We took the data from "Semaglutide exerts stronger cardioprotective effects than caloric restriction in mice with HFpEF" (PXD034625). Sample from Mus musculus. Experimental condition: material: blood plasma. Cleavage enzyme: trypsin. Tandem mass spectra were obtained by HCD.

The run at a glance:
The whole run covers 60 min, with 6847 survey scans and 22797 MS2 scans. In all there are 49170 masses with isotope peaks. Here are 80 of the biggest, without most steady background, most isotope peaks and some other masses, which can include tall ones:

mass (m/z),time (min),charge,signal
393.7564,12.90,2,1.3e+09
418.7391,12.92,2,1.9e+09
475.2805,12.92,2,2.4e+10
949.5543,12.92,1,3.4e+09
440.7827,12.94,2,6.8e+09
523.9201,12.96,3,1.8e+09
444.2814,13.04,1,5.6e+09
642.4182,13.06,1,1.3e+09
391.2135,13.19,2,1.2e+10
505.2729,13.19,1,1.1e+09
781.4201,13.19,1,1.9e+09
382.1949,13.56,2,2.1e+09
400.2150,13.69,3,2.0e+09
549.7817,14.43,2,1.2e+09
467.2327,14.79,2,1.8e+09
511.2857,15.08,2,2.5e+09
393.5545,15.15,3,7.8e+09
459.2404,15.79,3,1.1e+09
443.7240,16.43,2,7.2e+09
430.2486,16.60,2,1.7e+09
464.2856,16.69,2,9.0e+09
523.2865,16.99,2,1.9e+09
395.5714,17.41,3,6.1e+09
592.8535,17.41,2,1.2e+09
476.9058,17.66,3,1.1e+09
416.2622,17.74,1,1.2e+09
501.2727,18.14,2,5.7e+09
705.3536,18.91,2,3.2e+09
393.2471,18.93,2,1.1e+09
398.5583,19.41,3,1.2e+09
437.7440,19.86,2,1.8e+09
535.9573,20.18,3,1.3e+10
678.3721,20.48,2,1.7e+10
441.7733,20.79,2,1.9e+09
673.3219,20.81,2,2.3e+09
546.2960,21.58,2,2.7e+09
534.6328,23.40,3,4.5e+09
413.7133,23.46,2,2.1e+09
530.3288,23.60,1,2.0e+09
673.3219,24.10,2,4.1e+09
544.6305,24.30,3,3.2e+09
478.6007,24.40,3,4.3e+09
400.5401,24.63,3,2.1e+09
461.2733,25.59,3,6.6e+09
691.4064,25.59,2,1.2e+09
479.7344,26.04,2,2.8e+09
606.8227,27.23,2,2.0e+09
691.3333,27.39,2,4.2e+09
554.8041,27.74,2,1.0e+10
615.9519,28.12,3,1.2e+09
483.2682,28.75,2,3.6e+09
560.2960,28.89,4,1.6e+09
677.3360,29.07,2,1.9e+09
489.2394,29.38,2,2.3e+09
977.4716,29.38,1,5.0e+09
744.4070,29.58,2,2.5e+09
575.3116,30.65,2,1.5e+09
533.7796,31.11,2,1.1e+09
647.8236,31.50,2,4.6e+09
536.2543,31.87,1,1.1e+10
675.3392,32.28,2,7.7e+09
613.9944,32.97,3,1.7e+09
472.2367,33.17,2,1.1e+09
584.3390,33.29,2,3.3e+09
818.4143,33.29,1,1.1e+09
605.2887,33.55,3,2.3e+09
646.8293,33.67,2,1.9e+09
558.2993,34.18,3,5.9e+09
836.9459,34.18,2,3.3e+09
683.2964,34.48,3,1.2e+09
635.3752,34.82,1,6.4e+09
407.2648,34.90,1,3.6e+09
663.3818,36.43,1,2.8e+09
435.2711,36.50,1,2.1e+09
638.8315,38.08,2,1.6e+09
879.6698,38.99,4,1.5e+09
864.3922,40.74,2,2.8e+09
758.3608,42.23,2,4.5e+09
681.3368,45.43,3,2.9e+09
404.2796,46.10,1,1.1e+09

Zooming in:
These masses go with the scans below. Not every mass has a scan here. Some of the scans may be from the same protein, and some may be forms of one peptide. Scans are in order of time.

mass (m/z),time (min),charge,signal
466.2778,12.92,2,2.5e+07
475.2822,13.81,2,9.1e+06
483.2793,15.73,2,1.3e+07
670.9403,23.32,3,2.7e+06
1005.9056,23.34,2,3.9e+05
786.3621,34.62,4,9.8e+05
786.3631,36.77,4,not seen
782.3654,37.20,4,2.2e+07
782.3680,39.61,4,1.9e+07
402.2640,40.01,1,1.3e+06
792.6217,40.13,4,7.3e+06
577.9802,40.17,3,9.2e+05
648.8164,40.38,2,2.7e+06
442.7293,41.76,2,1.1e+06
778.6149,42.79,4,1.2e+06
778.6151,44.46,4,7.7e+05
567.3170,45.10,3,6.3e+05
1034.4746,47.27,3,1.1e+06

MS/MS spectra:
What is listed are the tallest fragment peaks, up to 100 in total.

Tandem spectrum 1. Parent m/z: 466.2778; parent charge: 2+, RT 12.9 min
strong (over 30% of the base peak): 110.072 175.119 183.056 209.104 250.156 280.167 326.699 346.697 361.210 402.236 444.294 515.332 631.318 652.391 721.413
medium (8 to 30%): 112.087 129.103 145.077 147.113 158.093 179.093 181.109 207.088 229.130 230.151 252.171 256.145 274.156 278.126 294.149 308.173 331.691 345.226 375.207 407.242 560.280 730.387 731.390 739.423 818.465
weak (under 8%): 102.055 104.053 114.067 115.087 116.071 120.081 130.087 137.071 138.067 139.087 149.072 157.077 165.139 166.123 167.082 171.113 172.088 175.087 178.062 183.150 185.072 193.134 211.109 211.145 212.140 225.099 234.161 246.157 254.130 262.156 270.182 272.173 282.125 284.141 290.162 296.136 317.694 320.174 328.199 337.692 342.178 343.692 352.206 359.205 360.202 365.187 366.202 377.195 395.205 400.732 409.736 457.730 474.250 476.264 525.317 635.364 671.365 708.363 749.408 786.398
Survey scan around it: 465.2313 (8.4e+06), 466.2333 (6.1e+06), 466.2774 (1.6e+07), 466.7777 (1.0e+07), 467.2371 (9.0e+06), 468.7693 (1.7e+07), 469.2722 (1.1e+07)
Explained peaks: H immonium 110.072, R-NH3 immonium 112.087, PS(-h2o)-CO internal 139.087, PS(-h2o)-H2O internal 149.072, y1-NH3 158.093, PS(-h2o) internal 167.082, AV internal 171.113, y1 175.119, S(-h2o)H-CO internal 179.093, HA-CO internal 181.109, a2 183.150, b2-H2O 193.134, S(-h2o)H internal 207.088, HA internal 209.104, b2 211.145, y2-NH3 229.130, y2 246.157, a3 252.171, b3-H2O 262.156, AVV internal 270.182, S(-h2o)HA internal 278.126, b3 280.167, HAV internal 308.173, y6 2+ 326.699, y3-NH3 328.199, y3 345.226, y7-H2O 2+ 352.206, y7 2+ 361.210, S(-h2o)HAV internal 377.195, y8-H2O 2+ 400.732, HAVV internal 407.242, y8 2+ 409.736, y4 444.294, PS(-h2o)HAV internal 474.250, y5 515.332, y6-NH3 635.364, y6 652.391, y7 721.413, b8-H2O 739.423, y8 818.465
Best candidate: IPS(-h2o)HAVVAR
Reliability: 90%
Protein: Serotransferrin (Tf, Q921I1)

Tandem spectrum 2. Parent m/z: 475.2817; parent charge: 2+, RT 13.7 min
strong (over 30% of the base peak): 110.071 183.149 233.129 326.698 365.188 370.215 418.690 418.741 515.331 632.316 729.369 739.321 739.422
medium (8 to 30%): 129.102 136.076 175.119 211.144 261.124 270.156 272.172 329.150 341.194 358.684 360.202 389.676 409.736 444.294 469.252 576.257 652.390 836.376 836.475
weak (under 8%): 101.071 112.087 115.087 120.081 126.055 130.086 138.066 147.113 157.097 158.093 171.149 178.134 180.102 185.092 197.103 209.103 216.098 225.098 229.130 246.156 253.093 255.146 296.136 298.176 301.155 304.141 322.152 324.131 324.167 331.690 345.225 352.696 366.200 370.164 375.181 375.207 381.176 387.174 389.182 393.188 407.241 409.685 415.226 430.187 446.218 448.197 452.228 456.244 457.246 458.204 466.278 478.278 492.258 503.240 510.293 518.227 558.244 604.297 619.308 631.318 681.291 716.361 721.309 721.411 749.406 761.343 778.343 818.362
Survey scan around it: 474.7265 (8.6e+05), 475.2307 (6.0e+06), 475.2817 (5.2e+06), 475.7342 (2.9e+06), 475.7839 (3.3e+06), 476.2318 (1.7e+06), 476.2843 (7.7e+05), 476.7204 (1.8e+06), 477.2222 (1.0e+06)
Against scan 1, this peptide measures about 18.01 Da heavier. Recurring here: that scan's b2, y1, y2, y3, y4, y5, y6 and y6 2+. Moved by the same mass, divided by the ion's charge: that scan's b3 to 298.176, y7 to 739.422, y7 2+ to 370.215, y8 to 836.475, y8 2+ to 418.741.
Explained peaks: H immonium 110.071, R-NH3 immonium 112.087, PS-CO internal 157.097, y1-NH3 158.093, y1 175.119, a2 183.149, PS internal 185.092, SH-CO internal 197.103, HA internal 209.103, b2 211.144, SH internal 225.098, y2-NH3 229.130, y2 246.156, SHA internal 296.136, b3 298.176, PSH-H2O internal 304.141, PSH internal 322.152, y6 2+ 326.698, y3 345.225, y7 2+ 370.215, PSHA internal 393.188, HAVV internal 407.241, y8-H2O 2+ 409.736, y8 2+ 418.741, y4 444.294, precursor-H2O 2+ 466.278, PSHAV internal 492.258, y5 515.331, y6 652.390, y7-H2O 721.411, y7 739.422, y8 836.475
Best candidate: IPSHAVVAR
Reliability: 99%
Protein: Serotransferrin (Tf, Q921I1)

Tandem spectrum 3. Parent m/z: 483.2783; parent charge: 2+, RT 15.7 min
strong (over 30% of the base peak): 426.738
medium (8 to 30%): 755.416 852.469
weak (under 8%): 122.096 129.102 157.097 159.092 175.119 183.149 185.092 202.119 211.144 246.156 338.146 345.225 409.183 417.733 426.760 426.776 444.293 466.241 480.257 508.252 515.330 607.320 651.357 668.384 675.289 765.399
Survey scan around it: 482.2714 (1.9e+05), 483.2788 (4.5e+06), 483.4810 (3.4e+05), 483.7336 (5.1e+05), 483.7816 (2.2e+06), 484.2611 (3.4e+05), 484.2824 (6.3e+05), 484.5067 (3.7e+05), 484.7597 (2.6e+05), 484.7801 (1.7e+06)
Compared with scan 2, this peptide measures about 15.99 Da heavier. Shared peaks include that scan's b2, y1, y2, y3, y4 and y5. Moved by the same mass, divided by the ion's charge: that scan's y6 to 668.384, y7 to 755.416, y8 to 852.469, y8 2+ to 426.738.
Explained peaks: PS-CO internal 157.097, y1 175.119, a2 183.149, PS internal 185.092, b2 211.144, y2 246.156, PSH(ox) internal 338.146, y3 345.225, PSH(ox)A internal 409.183, y8-H2O 2+ 417.733, y8 2+ 426.738, y4 444.293, PSH(ox)AV internal 508.252, y5 515.330, PSH(ox)AVV internal 607.320, y6-NH3 651.357, y6 668.384, y7 755.416, y8 852.469
Best candidate: IPSH(ox)AVVAR
Reliability: 90%
Protein: Serotransferrin (Tf, Q921I1)

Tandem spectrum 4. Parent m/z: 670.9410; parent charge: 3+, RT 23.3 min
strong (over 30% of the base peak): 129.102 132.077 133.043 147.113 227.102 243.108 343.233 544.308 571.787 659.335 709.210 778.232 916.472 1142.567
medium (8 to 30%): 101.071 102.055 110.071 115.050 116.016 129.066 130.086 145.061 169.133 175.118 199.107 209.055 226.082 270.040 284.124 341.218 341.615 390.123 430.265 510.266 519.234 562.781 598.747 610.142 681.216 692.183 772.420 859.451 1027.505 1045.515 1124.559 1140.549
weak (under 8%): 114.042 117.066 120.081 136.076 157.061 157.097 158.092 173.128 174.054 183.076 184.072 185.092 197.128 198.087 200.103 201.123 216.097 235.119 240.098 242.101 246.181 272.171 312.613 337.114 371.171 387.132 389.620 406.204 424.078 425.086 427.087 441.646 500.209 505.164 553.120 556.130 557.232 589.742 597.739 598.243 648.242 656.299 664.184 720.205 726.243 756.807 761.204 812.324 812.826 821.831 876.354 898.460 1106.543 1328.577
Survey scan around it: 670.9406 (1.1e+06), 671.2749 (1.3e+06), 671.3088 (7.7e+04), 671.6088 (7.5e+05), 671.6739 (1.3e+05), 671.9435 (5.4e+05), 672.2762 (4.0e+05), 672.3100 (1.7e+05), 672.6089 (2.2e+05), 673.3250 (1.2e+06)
Explained peaks: Q immonium 101.071, E immonium 102.055, GS-CO internal 117.066, y1-H2O 129.102, y1-NH3 130.086, C(cam) immonium 133.043, GS internal 145.061, y1 147.113, GV internal 157.097, PV-CO internal 169.133, SI-CO internal 173.128, SP internal 185.092, PV internal 197.128, PE-CO internal 199.107, SI internal 201.123, b2-NH3 226.082, PE internal 227.102, b2 243.108, y2 246.181, PEG internal 284.124, y3 343.233, b3 371.171, C(cam)PE internal 387.132, y4 430.265, y5 544.308, b4 553.120, y11-H2O 2+ 562.781, y11 2+ 571.787, b5 610.142, y6 659.335, a6 681.216, b6-NH3 692.183, b6 709.210, y7 772.420, y8 859.451, y9-H2O 898.460, y9 916.472, y10-H2O 1027.505, y10 1045.515, y11-H2O 1124.559, y11 1142.567
Best candidate: NQQEGVC(cam)PEGSIDNSPVK and an iron(III) ion in place of three protons (+52.911 Da), position not fixed by the fragments
Reliability: 90%
Protein: Serotransferrin (Tf, Q921I1)

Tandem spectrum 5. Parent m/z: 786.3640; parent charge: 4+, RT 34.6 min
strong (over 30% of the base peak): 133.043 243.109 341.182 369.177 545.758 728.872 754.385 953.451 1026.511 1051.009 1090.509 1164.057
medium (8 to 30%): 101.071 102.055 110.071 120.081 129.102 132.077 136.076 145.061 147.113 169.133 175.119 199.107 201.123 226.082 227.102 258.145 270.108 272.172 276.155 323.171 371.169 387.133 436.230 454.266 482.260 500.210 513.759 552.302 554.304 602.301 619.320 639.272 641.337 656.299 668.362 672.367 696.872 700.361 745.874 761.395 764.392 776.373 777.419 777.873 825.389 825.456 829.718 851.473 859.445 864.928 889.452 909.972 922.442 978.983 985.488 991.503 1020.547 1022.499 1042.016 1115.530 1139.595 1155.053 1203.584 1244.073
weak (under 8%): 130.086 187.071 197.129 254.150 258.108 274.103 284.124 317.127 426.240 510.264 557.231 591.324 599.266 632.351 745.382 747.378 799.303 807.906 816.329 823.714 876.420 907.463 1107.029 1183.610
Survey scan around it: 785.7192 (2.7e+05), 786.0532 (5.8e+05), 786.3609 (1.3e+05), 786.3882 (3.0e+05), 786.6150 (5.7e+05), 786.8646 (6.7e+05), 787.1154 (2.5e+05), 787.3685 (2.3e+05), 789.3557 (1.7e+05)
Explained peaks: Q immonium 101.071, E immonium 102.055, H immonium 110.071, C(cam) immonium 133.043, y1 175.119, b2-NH3 226.082, b2 243.109, GSI internal 258.145, EGS internal 274.103, PEG internal 284.124, GVC(cam) internal 317.127, b3 371.169, C(cam)PE internal 387.133, b4 500.210, y4 554.304, b5 557.231, PEGSID internal 599.266, b6-NH3 639.272, y5 641.337, b6 656.299, y12 2+ 764.392, y20 3+ 776.373, b7-NH3 799.303, y13 2+ 807.906, b7 816.329, y7 825.456, y21 3+ 829.718, y14 2+ 864.928, y15 2+ 922.442, y16 2+ 978.983, y8 985.488, y17 2+ 1022.499, y18 2+ 1051.009, y19 2+ 1115.530, y20-H2O 2+ 1155.053, y20 2+ 1164.057, y21 2+ 1244.073
Best candidate: NQQEGVC(cam)PEGSIDNSPVKW(diox)C(cam)ALSHLER
Reliability: 85%
Protein: Serotransferrin (Tf, Q921I1)

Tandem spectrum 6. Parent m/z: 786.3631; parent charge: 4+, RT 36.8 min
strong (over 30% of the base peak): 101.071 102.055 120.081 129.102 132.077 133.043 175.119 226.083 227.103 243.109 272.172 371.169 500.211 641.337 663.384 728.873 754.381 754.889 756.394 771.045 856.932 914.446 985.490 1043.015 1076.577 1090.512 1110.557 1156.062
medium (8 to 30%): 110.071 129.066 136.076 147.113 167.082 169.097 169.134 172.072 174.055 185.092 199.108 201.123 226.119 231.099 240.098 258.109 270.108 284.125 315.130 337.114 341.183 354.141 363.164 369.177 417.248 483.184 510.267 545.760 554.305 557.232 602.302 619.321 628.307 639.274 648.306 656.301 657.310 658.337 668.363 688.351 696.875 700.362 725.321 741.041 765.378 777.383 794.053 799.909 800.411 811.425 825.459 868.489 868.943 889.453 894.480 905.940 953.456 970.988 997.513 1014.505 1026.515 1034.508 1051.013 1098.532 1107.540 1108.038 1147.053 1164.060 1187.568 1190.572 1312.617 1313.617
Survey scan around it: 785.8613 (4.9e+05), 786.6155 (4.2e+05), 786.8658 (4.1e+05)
The same precursor as scan 5, but 2 min later. The peaks in common include scan 5's b6, y1, y4, y5, y7, y8, y18 2+ and y20 2+.
Explained peaks: Q immonium 101.071, E immonium 102.055, H immonium 110.071, C(cam) immonium 133.043, y1 175.119, b2-NH3 226.083, b2 243.109, PEG internal 284.125, QEG internal 315.130, b3-NH3 354.141, b3 371.169, y3 417.248, b4-NH3 483.184, b4 500.211, y4 554.305, b5 557.232, a6 628.307, b6-NH3 639.274, y5 641.337, b6 656.301, y7 825.459, y8 985.490, y18 2+ 1051.013, y20 2+ 1164.060
Best candidate: NQQEGVC(cam)PEGSIDNSPVKW(diox)C(cam)ALSHLER
Reliability: 75%
Protein: Serotransferrin (Tf, Q921I1), if the peptide is right

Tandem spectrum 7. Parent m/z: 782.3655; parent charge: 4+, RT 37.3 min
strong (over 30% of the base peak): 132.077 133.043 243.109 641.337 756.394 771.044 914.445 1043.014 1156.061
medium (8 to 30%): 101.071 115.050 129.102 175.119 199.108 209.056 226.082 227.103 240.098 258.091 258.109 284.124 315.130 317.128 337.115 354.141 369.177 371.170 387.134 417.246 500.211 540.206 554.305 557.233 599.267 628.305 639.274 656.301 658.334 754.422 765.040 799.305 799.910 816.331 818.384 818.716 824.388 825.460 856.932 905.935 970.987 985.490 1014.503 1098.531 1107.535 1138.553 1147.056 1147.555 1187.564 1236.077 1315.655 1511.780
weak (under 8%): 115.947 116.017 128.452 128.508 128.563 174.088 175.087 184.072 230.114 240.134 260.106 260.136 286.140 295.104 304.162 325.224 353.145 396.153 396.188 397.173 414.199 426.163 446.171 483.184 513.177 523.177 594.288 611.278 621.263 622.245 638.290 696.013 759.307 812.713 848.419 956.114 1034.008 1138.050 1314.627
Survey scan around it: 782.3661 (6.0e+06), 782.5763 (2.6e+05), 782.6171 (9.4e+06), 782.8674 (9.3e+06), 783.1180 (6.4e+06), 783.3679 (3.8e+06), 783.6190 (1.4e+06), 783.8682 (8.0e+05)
Compared with scan 5, this peptide measures about 15.99 Da lighter. Recurring here: that scan's b5, b6, b7, y1, y4, y5, y7 and y8. Moved by the same mass, divided by the ion's charge: scan 5's y12 2+ to 756.394, y13 2+ to 799.910, y14 2+ to 856.932, y15 2+ to 914.445, y16 2+ to 970.987.
Explained peaks: Q immonium 101.071, C(cam) immonium 133.043, y1 175.119, PE-CO internal 199.108, b2-NH3 226.082, PE internal 227.103, QE-CO internal 230.114, QE-H2O internal 240.098, b2 243.109, C(cam)P internal 258.091, QE internal 258.109, VC(cam) internal 260.106, PEG internal 284.124, EGV internal 286.140, y2 304.162, QEG internal 315.130, GVC(cam) internal 317.128, PVK internal 325.224, b3-NH3 354.141, b3 371.170, C(cam)PE internal 387.134, QEGV internal 414.199, y3 417.246, EGVC(cam) internal 446.171, b4-NH3 483.184, b4 500.211, b5-NH3 540.206, y4 554.305, b5 557.233, y9 2+ 594.288, PEGSID internal 599.267, a6 628.305, b6-H2O 638.290, b6-NH3 639.274, y5 641.337, b6 656.301, y10 2+ 658.334, y6 754.422, y12 2+ 756.394, y20 3+ 771.044, b7-NH3 799.305, y13 2+ 799.910, b7 816.331, y21 3+ 824.388, y7 825.460, y14-NH3 2+ 848.419, y14 2+ 856.932, y15-NH3 2+ 905.935, y15 2+ 914.445, y16 2+ 970.987, y8 985.490, y17 2+ 1014.503, y18-H2O 2+ 1034.008, y18 2+ 1043.014, y19-H2O 2+ 1098.531, y19 2+ 1107.535, y20-H2O 2+ 1147.056, y20-NH3 2+ 1147.555, y20 2+ 1156.061, y9 1187.564, y21 2+ 1236.077, y10 1315.655, y12 1511.780
Best candidate: NQQEGVC(cam)PEGSIDNSPVKW(ox)C(cam)ALSHLER
Reliability: 90%
Protein: Serotransferrin (Tf, Q921I1)

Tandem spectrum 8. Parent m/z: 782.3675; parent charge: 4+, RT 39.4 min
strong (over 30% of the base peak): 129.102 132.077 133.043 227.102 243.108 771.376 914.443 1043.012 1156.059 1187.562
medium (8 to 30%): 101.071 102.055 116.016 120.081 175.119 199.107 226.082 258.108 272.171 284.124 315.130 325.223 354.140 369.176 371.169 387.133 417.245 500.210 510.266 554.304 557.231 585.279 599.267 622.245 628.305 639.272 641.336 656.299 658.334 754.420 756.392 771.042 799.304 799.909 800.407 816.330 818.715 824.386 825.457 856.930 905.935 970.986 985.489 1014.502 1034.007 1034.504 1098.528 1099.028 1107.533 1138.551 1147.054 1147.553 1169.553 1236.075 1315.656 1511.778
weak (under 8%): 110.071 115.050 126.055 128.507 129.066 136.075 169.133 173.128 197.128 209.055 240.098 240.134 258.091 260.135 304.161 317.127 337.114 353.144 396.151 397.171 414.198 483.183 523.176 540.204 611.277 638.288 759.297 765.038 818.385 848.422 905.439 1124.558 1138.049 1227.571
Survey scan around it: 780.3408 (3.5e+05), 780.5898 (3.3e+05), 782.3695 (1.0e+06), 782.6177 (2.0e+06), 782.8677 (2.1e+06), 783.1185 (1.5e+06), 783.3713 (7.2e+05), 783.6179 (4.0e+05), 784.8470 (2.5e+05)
The same precursor as scan 7, but 2 min later. Shared peaks include scan 7's y16 2+, y17 2+, y18 2+, y19 2+, y20 2+, y20 3+, y21 2+ and y21 3+.
Explained peaks: Q immonium 101.071, E immonium 102.055, H immonium 110.071, C(cam) immonium 133.043, PV-CO internal 169.133, y1 175.119, PV internal 197.128, PE-CO internal 199.107, b2-NH3 226.082, PE internal 227.102, QE-H2O internal 240.098, b2 243.108, C(cam)P internal 258.091, QE internal 258.108, PEG internal 284.124, y2 304.161, QEG internal 315.130, GVC(cam) internal 317.127, PVK internal 325.223, b3-NH3 354.140, b3 371.169, C(cam)PE internal 387.133, QEGV internal 414.198, y3 417.245, b4-NH3 483.183, b4 500.210, b5-NH3 540.204, y4 554.304, b5 557.231, y9-H2O 2+ 585.279, PEGSID internal 599.267, a6 628.305, b6-H2O 638.288, b6-NH3 639.272, y5 641.336, b6 656.299, y10 2+ 658.334, y6 754.420, y12 2+ 756.392, y20 3+ 771.042, y20 3+ M+1 771.376, b7-NH3 799.304, y13 2+ 799.909, y13 2+ M+1 800.407, b7 816.330, y21 3+ 824.386, y7 825.457, y14-NH3 2+ 848.422, y14 2+ 856.930, y15-H2O 2+ 905.439, y15-NH3 2+ 905.935, y15 2+ 914.443, y16 2+ 970.986, y8 985.489, y17 2+ 1014.502, y18-H2O 2+ 1034.007, y18-NH3 2+ 1034.504, y18 2+ 1043.012, y19-H2O 2+ 1098.528, y19-NH3 2+ 1099.028, y19 2+ 1107.533, y20-H2O 2+ 1147.054, y20-NH3 2+ 1147.553, y20 2+ 1156.059, y9-H2O 1169.553, y9 1187.562, y21-NH3 2+ 1227.571, y21 2+ 1236.075, y10 1315.656, y12 1511.778
Best candidate: NQQEGVC(cam)PEGSIDNSPVKW(ox)C(cam)ALSHLER
Reliability: 90%
Protein: Serotransferrin (Tf, Q921I1)

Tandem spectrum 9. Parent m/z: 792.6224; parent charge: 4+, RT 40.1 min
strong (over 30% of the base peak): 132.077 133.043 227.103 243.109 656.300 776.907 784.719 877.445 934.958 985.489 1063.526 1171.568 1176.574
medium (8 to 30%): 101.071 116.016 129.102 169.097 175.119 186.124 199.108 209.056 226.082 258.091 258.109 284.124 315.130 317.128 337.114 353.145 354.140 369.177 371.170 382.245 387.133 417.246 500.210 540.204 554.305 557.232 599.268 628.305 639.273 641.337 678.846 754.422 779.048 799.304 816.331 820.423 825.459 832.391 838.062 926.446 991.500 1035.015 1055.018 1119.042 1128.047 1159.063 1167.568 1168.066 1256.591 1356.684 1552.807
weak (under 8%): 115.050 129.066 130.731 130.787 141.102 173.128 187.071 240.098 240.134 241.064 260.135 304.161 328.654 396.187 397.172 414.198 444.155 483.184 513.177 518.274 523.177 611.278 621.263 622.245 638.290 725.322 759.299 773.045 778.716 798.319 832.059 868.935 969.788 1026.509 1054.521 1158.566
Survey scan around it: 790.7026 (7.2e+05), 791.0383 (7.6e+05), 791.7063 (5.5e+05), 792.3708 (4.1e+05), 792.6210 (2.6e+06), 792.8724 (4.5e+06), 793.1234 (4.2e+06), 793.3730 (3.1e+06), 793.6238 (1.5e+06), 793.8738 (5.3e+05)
Against scan 5, this peptide measures about 25.03 Da heavier. The peaks in common include that scan's b5, b6, b7, y1, y4, y5, y7 and y8. Moved by the same mass, divided by the ion's charge: that scan's y12 2+ to 776.907, y13 2+ to 820.423, y14 2+ to 877.445, y15 2+ to 934.958, y16 2+ to 991.500.
Explained peaks: Q immonium 101.071, C(cam) immonium 133.043, y1 175.119, EG internal 187.071, PE-CO internal 199.108, b2-NH3 226.082, PE internal 227.103, QE-H2O internal 240.098, b2 243.109, C(cam)P internal 258.091, QE internal 258.109, PEG internal 284.124, y2 304.161, QEG internal 315.130, GVC(cam) internal 317.128, b3-NH3 354.140, b3 371.170, PVK(cam) internal 382.245, C(cam)PE internal 387.133, QEGV internal 414.198, y3 417.246, C(cam)PEG internal 444.155, b4-NH3 483.184, b4 500.210, y12 3+ 518.274, b5-NH3 540.204, y4 554.305, b5 557.232, PEGSID internal 599.268, a6 628.305, b6-H2O 638.290, b6-NH3 639.273, y5 641.337, b6 656.300, y10 2+ 678.846, y6 754.422, y12 2+ 776.907, y20 3+ 784.719, b7-H2O 798.319, b7-NH3 799.304, b7 816.331, y13 2+ 820.423, y7 825.459, y21 3+ 838.062, y14-NH3 2+ 868.935, y14 2+ 877.445, y15-NH3 2+ 926.446, y15 2+ 934.958, y8 985.489, y16 2+ 991.500, y17-NH3 2+ 1026.509, y17 2+ 1035.015, y18-H2O 2+ 1054.521, y18-NH3 2+ 1055.018, y18 2+ 1063.526, y19-H2O 2+ 1119.042, y19 2+ 1128.047, y20-H2O 2+ 1167.568, y20-NH3 2+ 1168.066, y9 1171.568, y20 2+ 1176.574, y21 2+ 1256.591, y10 1356.684, y12 1552.807
Best candidate: NQQEGVC(cam)PEGSIDNSPVK(cam)WC(cam)ALSHLER
Reliability: 90%
Protein: Serotransferrin (Tf, Q921I1)

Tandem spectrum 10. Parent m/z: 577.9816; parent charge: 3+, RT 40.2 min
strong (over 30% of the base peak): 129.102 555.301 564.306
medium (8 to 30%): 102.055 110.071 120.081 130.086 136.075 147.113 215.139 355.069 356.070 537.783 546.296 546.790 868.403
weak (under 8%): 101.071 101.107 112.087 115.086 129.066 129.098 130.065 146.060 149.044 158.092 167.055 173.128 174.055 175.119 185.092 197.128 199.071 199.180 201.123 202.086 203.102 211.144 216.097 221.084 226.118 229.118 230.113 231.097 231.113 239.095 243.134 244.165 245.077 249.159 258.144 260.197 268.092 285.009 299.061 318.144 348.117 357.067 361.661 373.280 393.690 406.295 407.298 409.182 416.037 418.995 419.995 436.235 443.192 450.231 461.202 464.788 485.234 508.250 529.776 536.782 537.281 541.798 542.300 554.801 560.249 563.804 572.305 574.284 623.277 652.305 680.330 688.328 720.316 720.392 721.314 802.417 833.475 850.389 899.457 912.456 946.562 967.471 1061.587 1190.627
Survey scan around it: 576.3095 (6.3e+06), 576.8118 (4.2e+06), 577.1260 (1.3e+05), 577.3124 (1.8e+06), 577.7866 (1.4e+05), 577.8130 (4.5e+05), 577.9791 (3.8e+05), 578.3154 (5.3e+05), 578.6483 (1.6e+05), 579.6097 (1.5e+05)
Explained peaks: a1 101.107, E immonium 102.055, y1-H2O 129.102, y1-NH3 130.086, y1 147.113, b2-NH3 226.118, y2 260.197, y3 373.280, b7 2+ 393.690, b8 2+ 450.231, b5 542.300, precursor-NH3 3+ 572.305, b11 2+ 680.330, y5 720.392, y13 2+ 802.417, y6 833.475, b8 899.457, y7 946.562, y8 1061.587, y9 1190.627
Best candidate: KNNGKEDLIW(diox)EILK
Reliability: 40%
Protein: Serotransferrin (Tf, Q921I1), if the peptide is right

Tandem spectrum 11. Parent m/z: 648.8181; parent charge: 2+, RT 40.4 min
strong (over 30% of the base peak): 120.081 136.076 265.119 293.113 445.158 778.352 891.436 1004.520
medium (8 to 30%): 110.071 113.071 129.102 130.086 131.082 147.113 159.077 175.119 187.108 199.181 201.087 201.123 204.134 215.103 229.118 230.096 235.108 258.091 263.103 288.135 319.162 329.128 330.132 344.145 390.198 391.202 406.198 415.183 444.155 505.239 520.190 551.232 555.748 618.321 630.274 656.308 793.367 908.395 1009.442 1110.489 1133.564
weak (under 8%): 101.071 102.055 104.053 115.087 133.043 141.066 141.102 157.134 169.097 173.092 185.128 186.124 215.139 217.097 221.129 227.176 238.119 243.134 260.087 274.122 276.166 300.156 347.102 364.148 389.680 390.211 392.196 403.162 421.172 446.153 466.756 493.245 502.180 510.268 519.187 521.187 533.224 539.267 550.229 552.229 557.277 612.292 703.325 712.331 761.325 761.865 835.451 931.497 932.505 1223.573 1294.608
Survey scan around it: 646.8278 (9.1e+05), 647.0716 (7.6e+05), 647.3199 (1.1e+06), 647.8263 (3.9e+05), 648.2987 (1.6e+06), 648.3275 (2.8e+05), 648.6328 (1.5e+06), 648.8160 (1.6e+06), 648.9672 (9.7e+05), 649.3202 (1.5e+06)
Explained peaks: E immonium 102.055, C(cam) immonium 133.043, Y immonium 136.076, y1 175.119, a2 265.119, y2 276.166, b2 293.113, y6 2+ 389.680, y3 390.211, b3 406.198, y4 505.239, y5 618.321, y6-NH3 761.325, y6 778.352, y7 891.436, y8 1004.520, y9 1133.564
Best candidate: YELLC(cam)LDNTR
Reliability: 99%
Protein: Serotransferrin (Tf, Q921I1)

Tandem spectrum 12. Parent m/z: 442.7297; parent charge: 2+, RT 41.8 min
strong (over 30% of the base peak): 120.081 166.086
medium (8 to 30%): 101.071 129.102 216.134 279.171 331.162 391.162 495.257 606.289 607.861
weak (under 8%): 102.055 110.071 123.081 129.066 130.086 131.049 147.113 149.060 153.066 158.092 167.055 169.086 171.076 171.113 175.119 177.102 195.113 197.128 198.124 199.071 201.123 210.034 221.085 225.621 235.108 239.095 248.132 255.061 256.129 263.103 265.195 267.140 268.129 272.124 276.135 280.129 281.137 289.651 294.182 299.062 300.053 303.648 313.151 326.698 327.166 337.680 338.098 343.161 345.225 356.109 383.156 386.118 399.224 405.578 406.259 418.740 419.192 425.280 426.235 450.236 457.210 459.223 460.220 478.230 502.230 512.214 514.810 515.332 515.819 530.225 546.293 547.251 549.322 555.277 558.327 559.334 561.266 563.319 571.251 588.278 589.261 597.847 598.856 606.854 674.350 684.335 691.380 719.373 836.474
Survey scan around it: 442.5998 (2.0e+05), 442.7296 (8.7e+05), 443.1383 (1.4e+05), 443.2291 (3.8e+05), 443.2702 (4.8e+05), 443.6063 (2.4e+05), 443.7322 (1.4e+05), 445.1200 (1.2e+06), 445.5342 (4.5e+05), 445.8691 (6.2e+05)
Explained peaks: Q immonium 101.071, F immonium 120.081, y1 166.086, b2-H2O 198.124, b2 216.134, DF-CO internal 235.108, DF internal 263.103, FQ internal 276.135, y2 279.171, b5 2+ 303.648, b3-H2O 313.151, b3 331.162, DFQ internal 391.162, a4 450.236, b4-H2O 460.220, b4 478.230, b5-H2O 588.278, b5-NH3 589.261, b5 606.289, a6 691.380, b6 719.373
Best candidate: SKDFQLF
Reliability: 90%
Protein: Serotransferrin (Tf, Q921I1)

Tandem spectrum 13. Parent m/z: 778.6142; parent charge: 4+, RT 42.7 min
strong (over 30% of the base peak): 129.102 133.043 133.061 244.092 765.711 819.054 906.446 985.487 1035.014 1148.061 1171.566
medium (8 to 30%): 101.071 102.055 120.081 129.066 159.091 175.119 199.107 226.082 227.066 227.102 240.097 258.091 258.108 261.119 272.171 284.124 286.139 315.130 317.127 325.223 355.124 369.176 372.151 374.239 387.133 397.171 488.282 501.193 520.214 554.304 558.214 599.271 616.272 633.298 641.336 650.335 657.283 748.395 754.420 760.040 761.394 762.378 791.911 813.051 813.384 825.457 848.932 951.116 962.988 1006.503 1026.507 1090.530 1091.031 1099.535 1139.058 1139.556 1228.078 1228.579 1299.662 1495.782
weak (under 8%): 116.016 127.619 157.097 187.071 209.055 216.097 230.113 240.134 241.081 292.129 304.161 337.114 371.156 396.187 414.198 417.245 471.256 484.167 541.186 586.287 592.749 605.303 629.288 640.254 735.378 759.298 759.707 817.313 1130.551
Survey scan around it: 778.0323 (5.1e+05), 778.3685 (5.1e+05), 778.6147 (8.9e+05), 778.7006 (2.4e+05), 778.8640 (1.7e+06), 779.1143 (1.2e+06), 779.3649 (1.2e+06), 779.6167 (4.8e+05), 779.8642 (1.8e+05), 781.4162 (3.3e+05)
Compared with scan 9, the neutral mass is about 56.03 Da lighter. Recurring here: scan 9's y2, y3, y4, y5, y6, y7, y8 and y9. Shifted by that mass: scan 9's b5 to 501.193 (b4 here).
Explained peaks: Q immonium 101.071, E immonium 102.055, GV-CO internal 129.102, C(cam) immonium 133.043, GV internal 157.097, W immonium 159.091, y1 175.119, EG internal 187.071, PE-CO internal 199.107, a2 216.097, b2-H2O 226.082, b2-NH3 227.066, PE internal 227.102, Q(deam)Q-CO internal 230.113, b2 244.092, C(cam)P internal 258.091, Q(deam)Q internal 258.108, PEG internal 284.124, EGV internal 286.139, y2 304.161, QEG internal 315.130, GVC(cam) internal 317.127, PVK internal 325.223, b3-NH3 355.124, PEGS internal 371.156, b3 372.151, C(cam)PE internal 387.133, QEGV internal 414.198, y3 417.245, b4-NH3 484.167, b4 501.193, b5-NH3 541.186, y4 554.304, b5 558.214, y9 2+ 586.287, a6 629.288, b6-NH3 640.254, y5 641.336, y10 2+ 650.335, b6 657.283, y12 2+ 748.395, y6 754.420, y20 3+ 765.711, y13 2+ 791.911, b7 817.313, y21 3+ 819.054, y7 825.457, y14 2+ 848.932, y15 2+ 906.446, y16 2+ 962.988, y8 985.487, y17 2+ 1006.503, y18-NH3 2+ 1026.507, y18 2+ 1035.014, y19-H2O 2+ 1090.530, y19-NH3 2+ 1091.031, y19 2+ 1099.535, y20-H2O 2+ 1139.058, y20-NH3 2+ 1139.556, y20 2+ 1148.061, y9 1171.566, y21 2+ 1228.078, y21 2+ M+1 1228.579, y10 1299.662, y12 1495.782
Best candidate: NQ(deam)QEGVC(cam)PEGSIDNSPVKWC(cam)ALSHLER
Reliability: 70%
Other candidates: N(deam)QQEGVC(cam)PEGSIDNSPVKWC(cam)ALSHLER - 30%
Protein: Serotransferrin (Tf, Q921I1)

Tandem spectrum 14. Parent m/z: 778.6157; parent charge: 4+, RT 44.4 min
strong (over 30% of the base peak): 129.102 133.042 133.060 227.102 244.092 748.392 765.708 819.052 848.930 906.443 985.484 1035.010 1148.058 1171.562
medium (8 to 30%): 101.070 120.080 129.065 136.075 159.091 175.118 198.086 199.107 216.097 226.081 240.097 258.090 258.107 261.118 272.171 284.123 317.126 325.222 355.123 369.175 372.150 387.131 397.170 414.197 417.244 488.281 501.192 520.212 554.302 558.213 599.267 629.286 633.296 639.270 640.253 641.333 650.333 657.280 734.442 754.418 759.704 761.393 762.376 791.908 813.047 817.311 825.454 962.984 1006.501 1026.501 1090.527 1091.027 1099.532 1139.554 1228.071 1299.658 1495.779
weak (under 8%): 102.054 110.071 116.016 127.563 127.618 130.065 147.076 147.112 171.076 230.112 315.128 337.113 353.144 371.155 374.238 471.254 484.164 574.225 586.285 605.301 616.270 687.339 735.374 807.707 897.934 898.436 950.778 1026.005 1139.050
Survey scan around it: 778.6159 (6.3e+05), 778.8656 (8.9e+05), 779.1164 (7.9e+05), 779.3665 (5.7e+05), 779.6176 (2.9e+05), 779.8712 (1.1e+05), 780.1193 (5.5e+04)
Relative to scan 9, the neutral mass is about 56.03 Da lighter. Recurring here: scan 9's y1, y3, y4, y5, y6, y7, y8 and y9.
Explained peaks: Q immonium 101.070, E immonium 102.054, H immonium 110.071, C(cam) immonium 133.042, W immonium 159.091, y1 175.118, PE-CO internal 199.107, a2 216.097, b2-H2O 226.081, PE internal 227.102, QE-CO internal 230.112, QE-H2O internal 240.097, b2 244.092, C(cam)P internal 258.090, QE internal 258.107, PEG internal 284.123, QEG internal 315.128, GVC(cam) internal 317.126, PVK internal 325.222, b3-NH3 355.123, PEGS internal 371.155, b3 372.150, C(cam)PE internal 387.131, QEGV internal 414.197, y3 417.244, b4-NH3 484.164, b4 501.192, y4 554.302, b5 558.213, y9 2+ 586.285, PEGSID internal 599.267, a6 629.286, b6-H2O 639.270, b6-NH3 640.253, y5 641.333, y10 2+ 650.333, b6 657.280, y12 2+ 748.392, y6 754.418, y20 3+ 765.708, y13 2+ 791.908, b7 817.311, y21 3+ 819.052, y7 825.454, y14 2+ 848.930, y15-NH3 2+ 897.934, y15-NH3 2+ M+1 898.436, y15 2+ 906.443, y16 2+ 962.984, y8 985.484, y17 2+ 1006.501, y18-H2O 2+ 1026.005, y18-NH3 2+ 1026.501, y18 2+ 1035.010, y19-H2O 2+ 1090.527, y19-NH3 2+ 1091.027, y19 2+ 1099.532, y20-H2O 2+ 1139.050, y20-NH3 2+ 1139.554, y20 2+ 1148.058, y9 1171.562, y21 2+ 1228.071, y10 1299.658, y12 1495.779
Best candidate: N(deam)QQEGVC(cam)PEGSIDNSPVKWC(cam)ALSHLER
Reliability: 55%
Other candidates: NQ(deam)QEGVC(cam)PEGSIDNSPVKWC(cam)ALSHLER - 40%
Protein: Serotransferrin (Tf, Q921I1)

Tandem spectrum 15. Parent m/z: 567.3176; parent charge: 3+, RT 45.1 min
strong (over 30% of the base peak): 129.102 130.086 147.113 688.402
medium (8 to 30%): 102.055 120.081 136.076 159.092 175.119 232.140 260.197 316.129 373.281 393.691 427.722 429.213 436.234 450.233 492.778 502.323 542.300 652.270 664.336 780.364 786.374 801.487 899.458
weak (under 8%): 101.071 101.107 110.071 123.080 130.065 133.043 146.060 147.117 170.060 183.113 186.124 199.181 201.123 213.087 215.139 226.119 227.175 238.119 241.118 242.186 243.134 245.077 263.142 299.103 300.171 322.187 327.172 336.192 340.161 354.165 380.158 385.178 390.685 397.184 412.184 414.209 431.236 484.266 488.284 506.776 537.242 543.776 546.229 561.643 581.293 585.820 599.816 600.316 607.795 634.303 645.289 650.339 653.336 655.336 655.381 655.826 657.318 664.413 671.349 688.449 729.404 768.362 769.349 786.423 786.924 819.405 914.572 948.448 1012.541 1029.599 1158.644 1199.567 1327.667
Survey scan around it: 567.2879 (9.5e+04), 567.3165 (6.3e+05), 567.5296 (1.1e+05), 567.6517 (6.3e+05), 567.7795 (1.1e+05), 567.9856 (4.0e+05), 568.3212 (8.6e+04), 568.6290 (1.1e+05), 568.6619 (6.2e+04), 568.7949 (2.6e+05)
Explained peaks: a1 101.107, E immonium 102.055, y1-H2O 129.102, y1-NH3 130.086, y1 147.113, W immonium 159.092, GK internal 186.124, LI-CO internal 199.181, EI-CO internal 215.139, b2-NH3 226.119, LI internal 227.175, y2-H2O 242.186, EI internal 243.134, ED internal 245.077, y2 260.197, b5-NH3 2+ 263.142, IW internal 300.171, WE internal 316.129, b6-H2O 2+ 327.172, y5-NH3 2+ 336.192, b3-NH3 340.161, y3 373.281, b7-NH3 2+ 385.178, b7 2+ 393.691, b4-NH3 397.184, b4 414.209, IWE internal 429.213, b8 2+ 450.233, y4 502.323, b9 2+ 506.776, b5 542.300, precursor-NH3 3+ 561.643, b10 2+ 599.816, b10 2+ M+1 600.316, b6-H2O 653.336, b11-H2O 2+ 655.336, b11-NH3 2+ 655.826, b11 2+ 664.336, b6 671.349, y5 688.402, y12 2+ 729.404, b7-H2O 768.362, b7-NH3 769.349, b7 786.374, y13 2+ 786.423, y13 2+ M+1 786.924, y6 801.487, b8 899.458, y7 914.572, b9 1012.541, y8 1029.599, y9 1158.644, b11 1327.667
Best candidate: KNNGKEDLIWEILK
Reliability: 99%
Protein: Serotransferrin (Tf, Q921I1)

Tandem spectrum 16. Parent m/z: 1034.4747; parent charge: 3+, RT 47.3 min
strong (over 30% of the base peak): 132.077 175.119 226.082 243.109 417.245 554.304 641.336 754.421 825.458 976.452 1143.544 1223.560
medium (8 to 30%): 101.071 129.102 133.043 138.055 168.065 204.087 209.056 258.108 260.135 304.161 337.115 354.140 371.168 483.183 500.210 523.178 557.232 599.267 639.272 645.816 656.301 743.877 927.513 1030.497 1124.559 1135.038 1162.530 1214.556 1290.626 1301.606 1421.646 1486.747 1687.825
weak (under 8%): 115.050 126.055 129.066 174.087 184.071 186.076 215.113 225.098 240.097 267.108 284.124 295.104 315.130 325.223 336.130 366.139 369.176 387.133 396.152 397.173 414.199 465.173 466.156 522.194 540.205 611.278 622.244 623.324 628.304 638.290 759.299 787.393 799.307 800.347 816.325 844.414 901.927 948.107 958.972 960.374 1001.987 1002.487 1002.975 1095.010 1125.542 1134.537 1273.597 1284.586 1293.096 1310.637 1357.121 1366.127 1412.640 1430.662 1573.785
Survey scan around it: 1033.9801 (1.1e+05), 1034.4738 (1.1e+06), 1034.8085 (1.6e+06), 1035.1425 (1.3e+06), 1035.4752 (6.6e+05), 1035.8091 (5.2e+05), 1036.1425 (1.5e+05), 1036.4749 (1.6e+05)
Against scan 9, this peptide measures about 66.06 Da lighter. The peaks in common include scan 9's b7, y1, y2, y3, y4, y5, y6 and y7. Moved by the same mass, divided by the ion's charge: that scan's y10 to 1290.626, y10 2+ to 645.816, y12 to 1486.747, y12 2+ to 743.877, y13 2+ to 787.393.
Explained peaks: Q immonium 101.071, C(cam) immonium 133.043, y1 175.119, a2 215.113, b2-H2O 225.098, b2-NH3 226.082, QE-H2O internal 240.097, b2 243.109, QE internal 258.108, PEG internal 284.124, y2 304.161, QEG internal 315.130, PVK internal 325.223, b3-NH3 354.140, b3 371.168, C(cam)PE internal 387.133, QEGV internal 414.199, y3 417.245, b4-NH3 483.183, b4 500.210, b5-NH3 540.205, y4 554.304, b5 557.232, PEGSID internal 599.267, y5-H2O 623.324, a6 628.304, b6-H2O 638.290, b6-NH3 639.272, y5 641.336, y10 2+ 645.816, b6 656.301, y12 2+ 743.877, y6 754.421, y13 2+ 787.393, b7-NH3 799.307, b7 816.325, y7 825.458, y14 2+ 844.414, y15 2+ 901.927, y8 976.452, y17 2+ 1001.987, y17 2+ M+1 1002.487, y18 2+ 1030.497, y19 2+ 1095.010, y20-H2O 2+ 1134.537, y20-NH3 2+ 1135.038, y20 2+ 1143.544, y9 1162.530, y21-H2O 2+ 1214.556, y21 2+ 1223.560, y10-NH3 1273.597, y10 1290.626, y23-NH3 2+ 1293.096, y23 2+ 1301.606, y24-H2O 2+ 1357.121, y24 2+ 1366.127, y25-NH3 2+ 1421.646, y12 1486.747, y13 1573.785, y14 1687.825
Best candidate: NQQEGVC(cam)PEGSIDNSPVKWC(triox)ALSHLER
Reliability: 90%
Protein: Serotransferrin (Tf, Q921I1)

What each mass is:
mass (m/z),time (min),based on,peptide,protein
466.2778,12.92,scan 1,IPS(-h2o)HAVVAR,Tf
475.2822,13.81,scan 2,IPSHAVVAR,Tf
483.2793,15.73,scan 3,IPSH(ox)AVVAR,Tf
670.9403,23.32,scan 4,NQQEGVC(cam)PEGSIDNSPVK with an iron(III) ion in place of three protons (+52.911 Da) (unlocalised),Tf
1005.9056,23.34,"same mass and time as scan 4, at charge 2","NQQEGVC(cam)PEGSIDNSPVK and an iron(III) ion in place of three protons (+52.911 Da), position not fixed by the fragments",Tf
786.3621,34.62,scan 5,NQQEGVC(cam)PEGSIDNSPVKW(diox)C(cam)ALSHLER,Tf
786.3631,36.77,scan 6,NQQEGVC(cam)PEGSIDNSPVKW(diox)C(cam)ALSHLER (uncertain),"Tf, if the peptide is right"
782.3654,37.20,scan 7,NQQEGVC(cam)PEGSIDNSPVKW(ox)C(cam)ALSHLER,Tf
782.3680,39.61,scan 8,NQQEGVC(cam)PEGSIDNSPVKW(ox)C(cam)ALSHLER,Tf
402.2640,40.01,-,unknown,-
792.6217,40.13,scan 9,NQQEGVC(cam)PEGSIDNSPVK(cam)WC(cam)ALSHLER,Tf
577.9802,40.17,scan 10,KNNGKEDLIW(diox)EILK (only a guess),"Tf, if the peptide is right"
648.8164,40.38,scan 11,YELLC(cam)LDNTR,Tf
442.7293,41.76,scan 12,SKDFQLF,Tf
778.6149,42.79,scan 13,NQ(deam)QEGVC(cam)PEGSIDNSPVKWC(cam)ALSHLER (site uncertain),Tf
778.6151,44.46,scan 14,N(deam)QQEGVC(cam)PEGSIDNSPVKWC(cam)ALSHLER (site uncertain),Tf
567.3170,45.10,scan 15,KNNGKEDLIWEILK,Tf
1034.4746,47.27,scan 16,NQQEGVC(cam)PEGSIDNSPVKWC(triox)ALSHLER,Tf

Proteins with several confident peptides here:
- Scans 1, 2, 3, 4, 5, 7, 8, 9, 11, 12, 13, 14, 15 and 16: 6 peptides of Serotransferrin (Tf, Q921I1). These scans cover residues 242-251, 265-287, 298-304 and 344-370 of its 697 residues. Scans 6 and 10 may belong here too.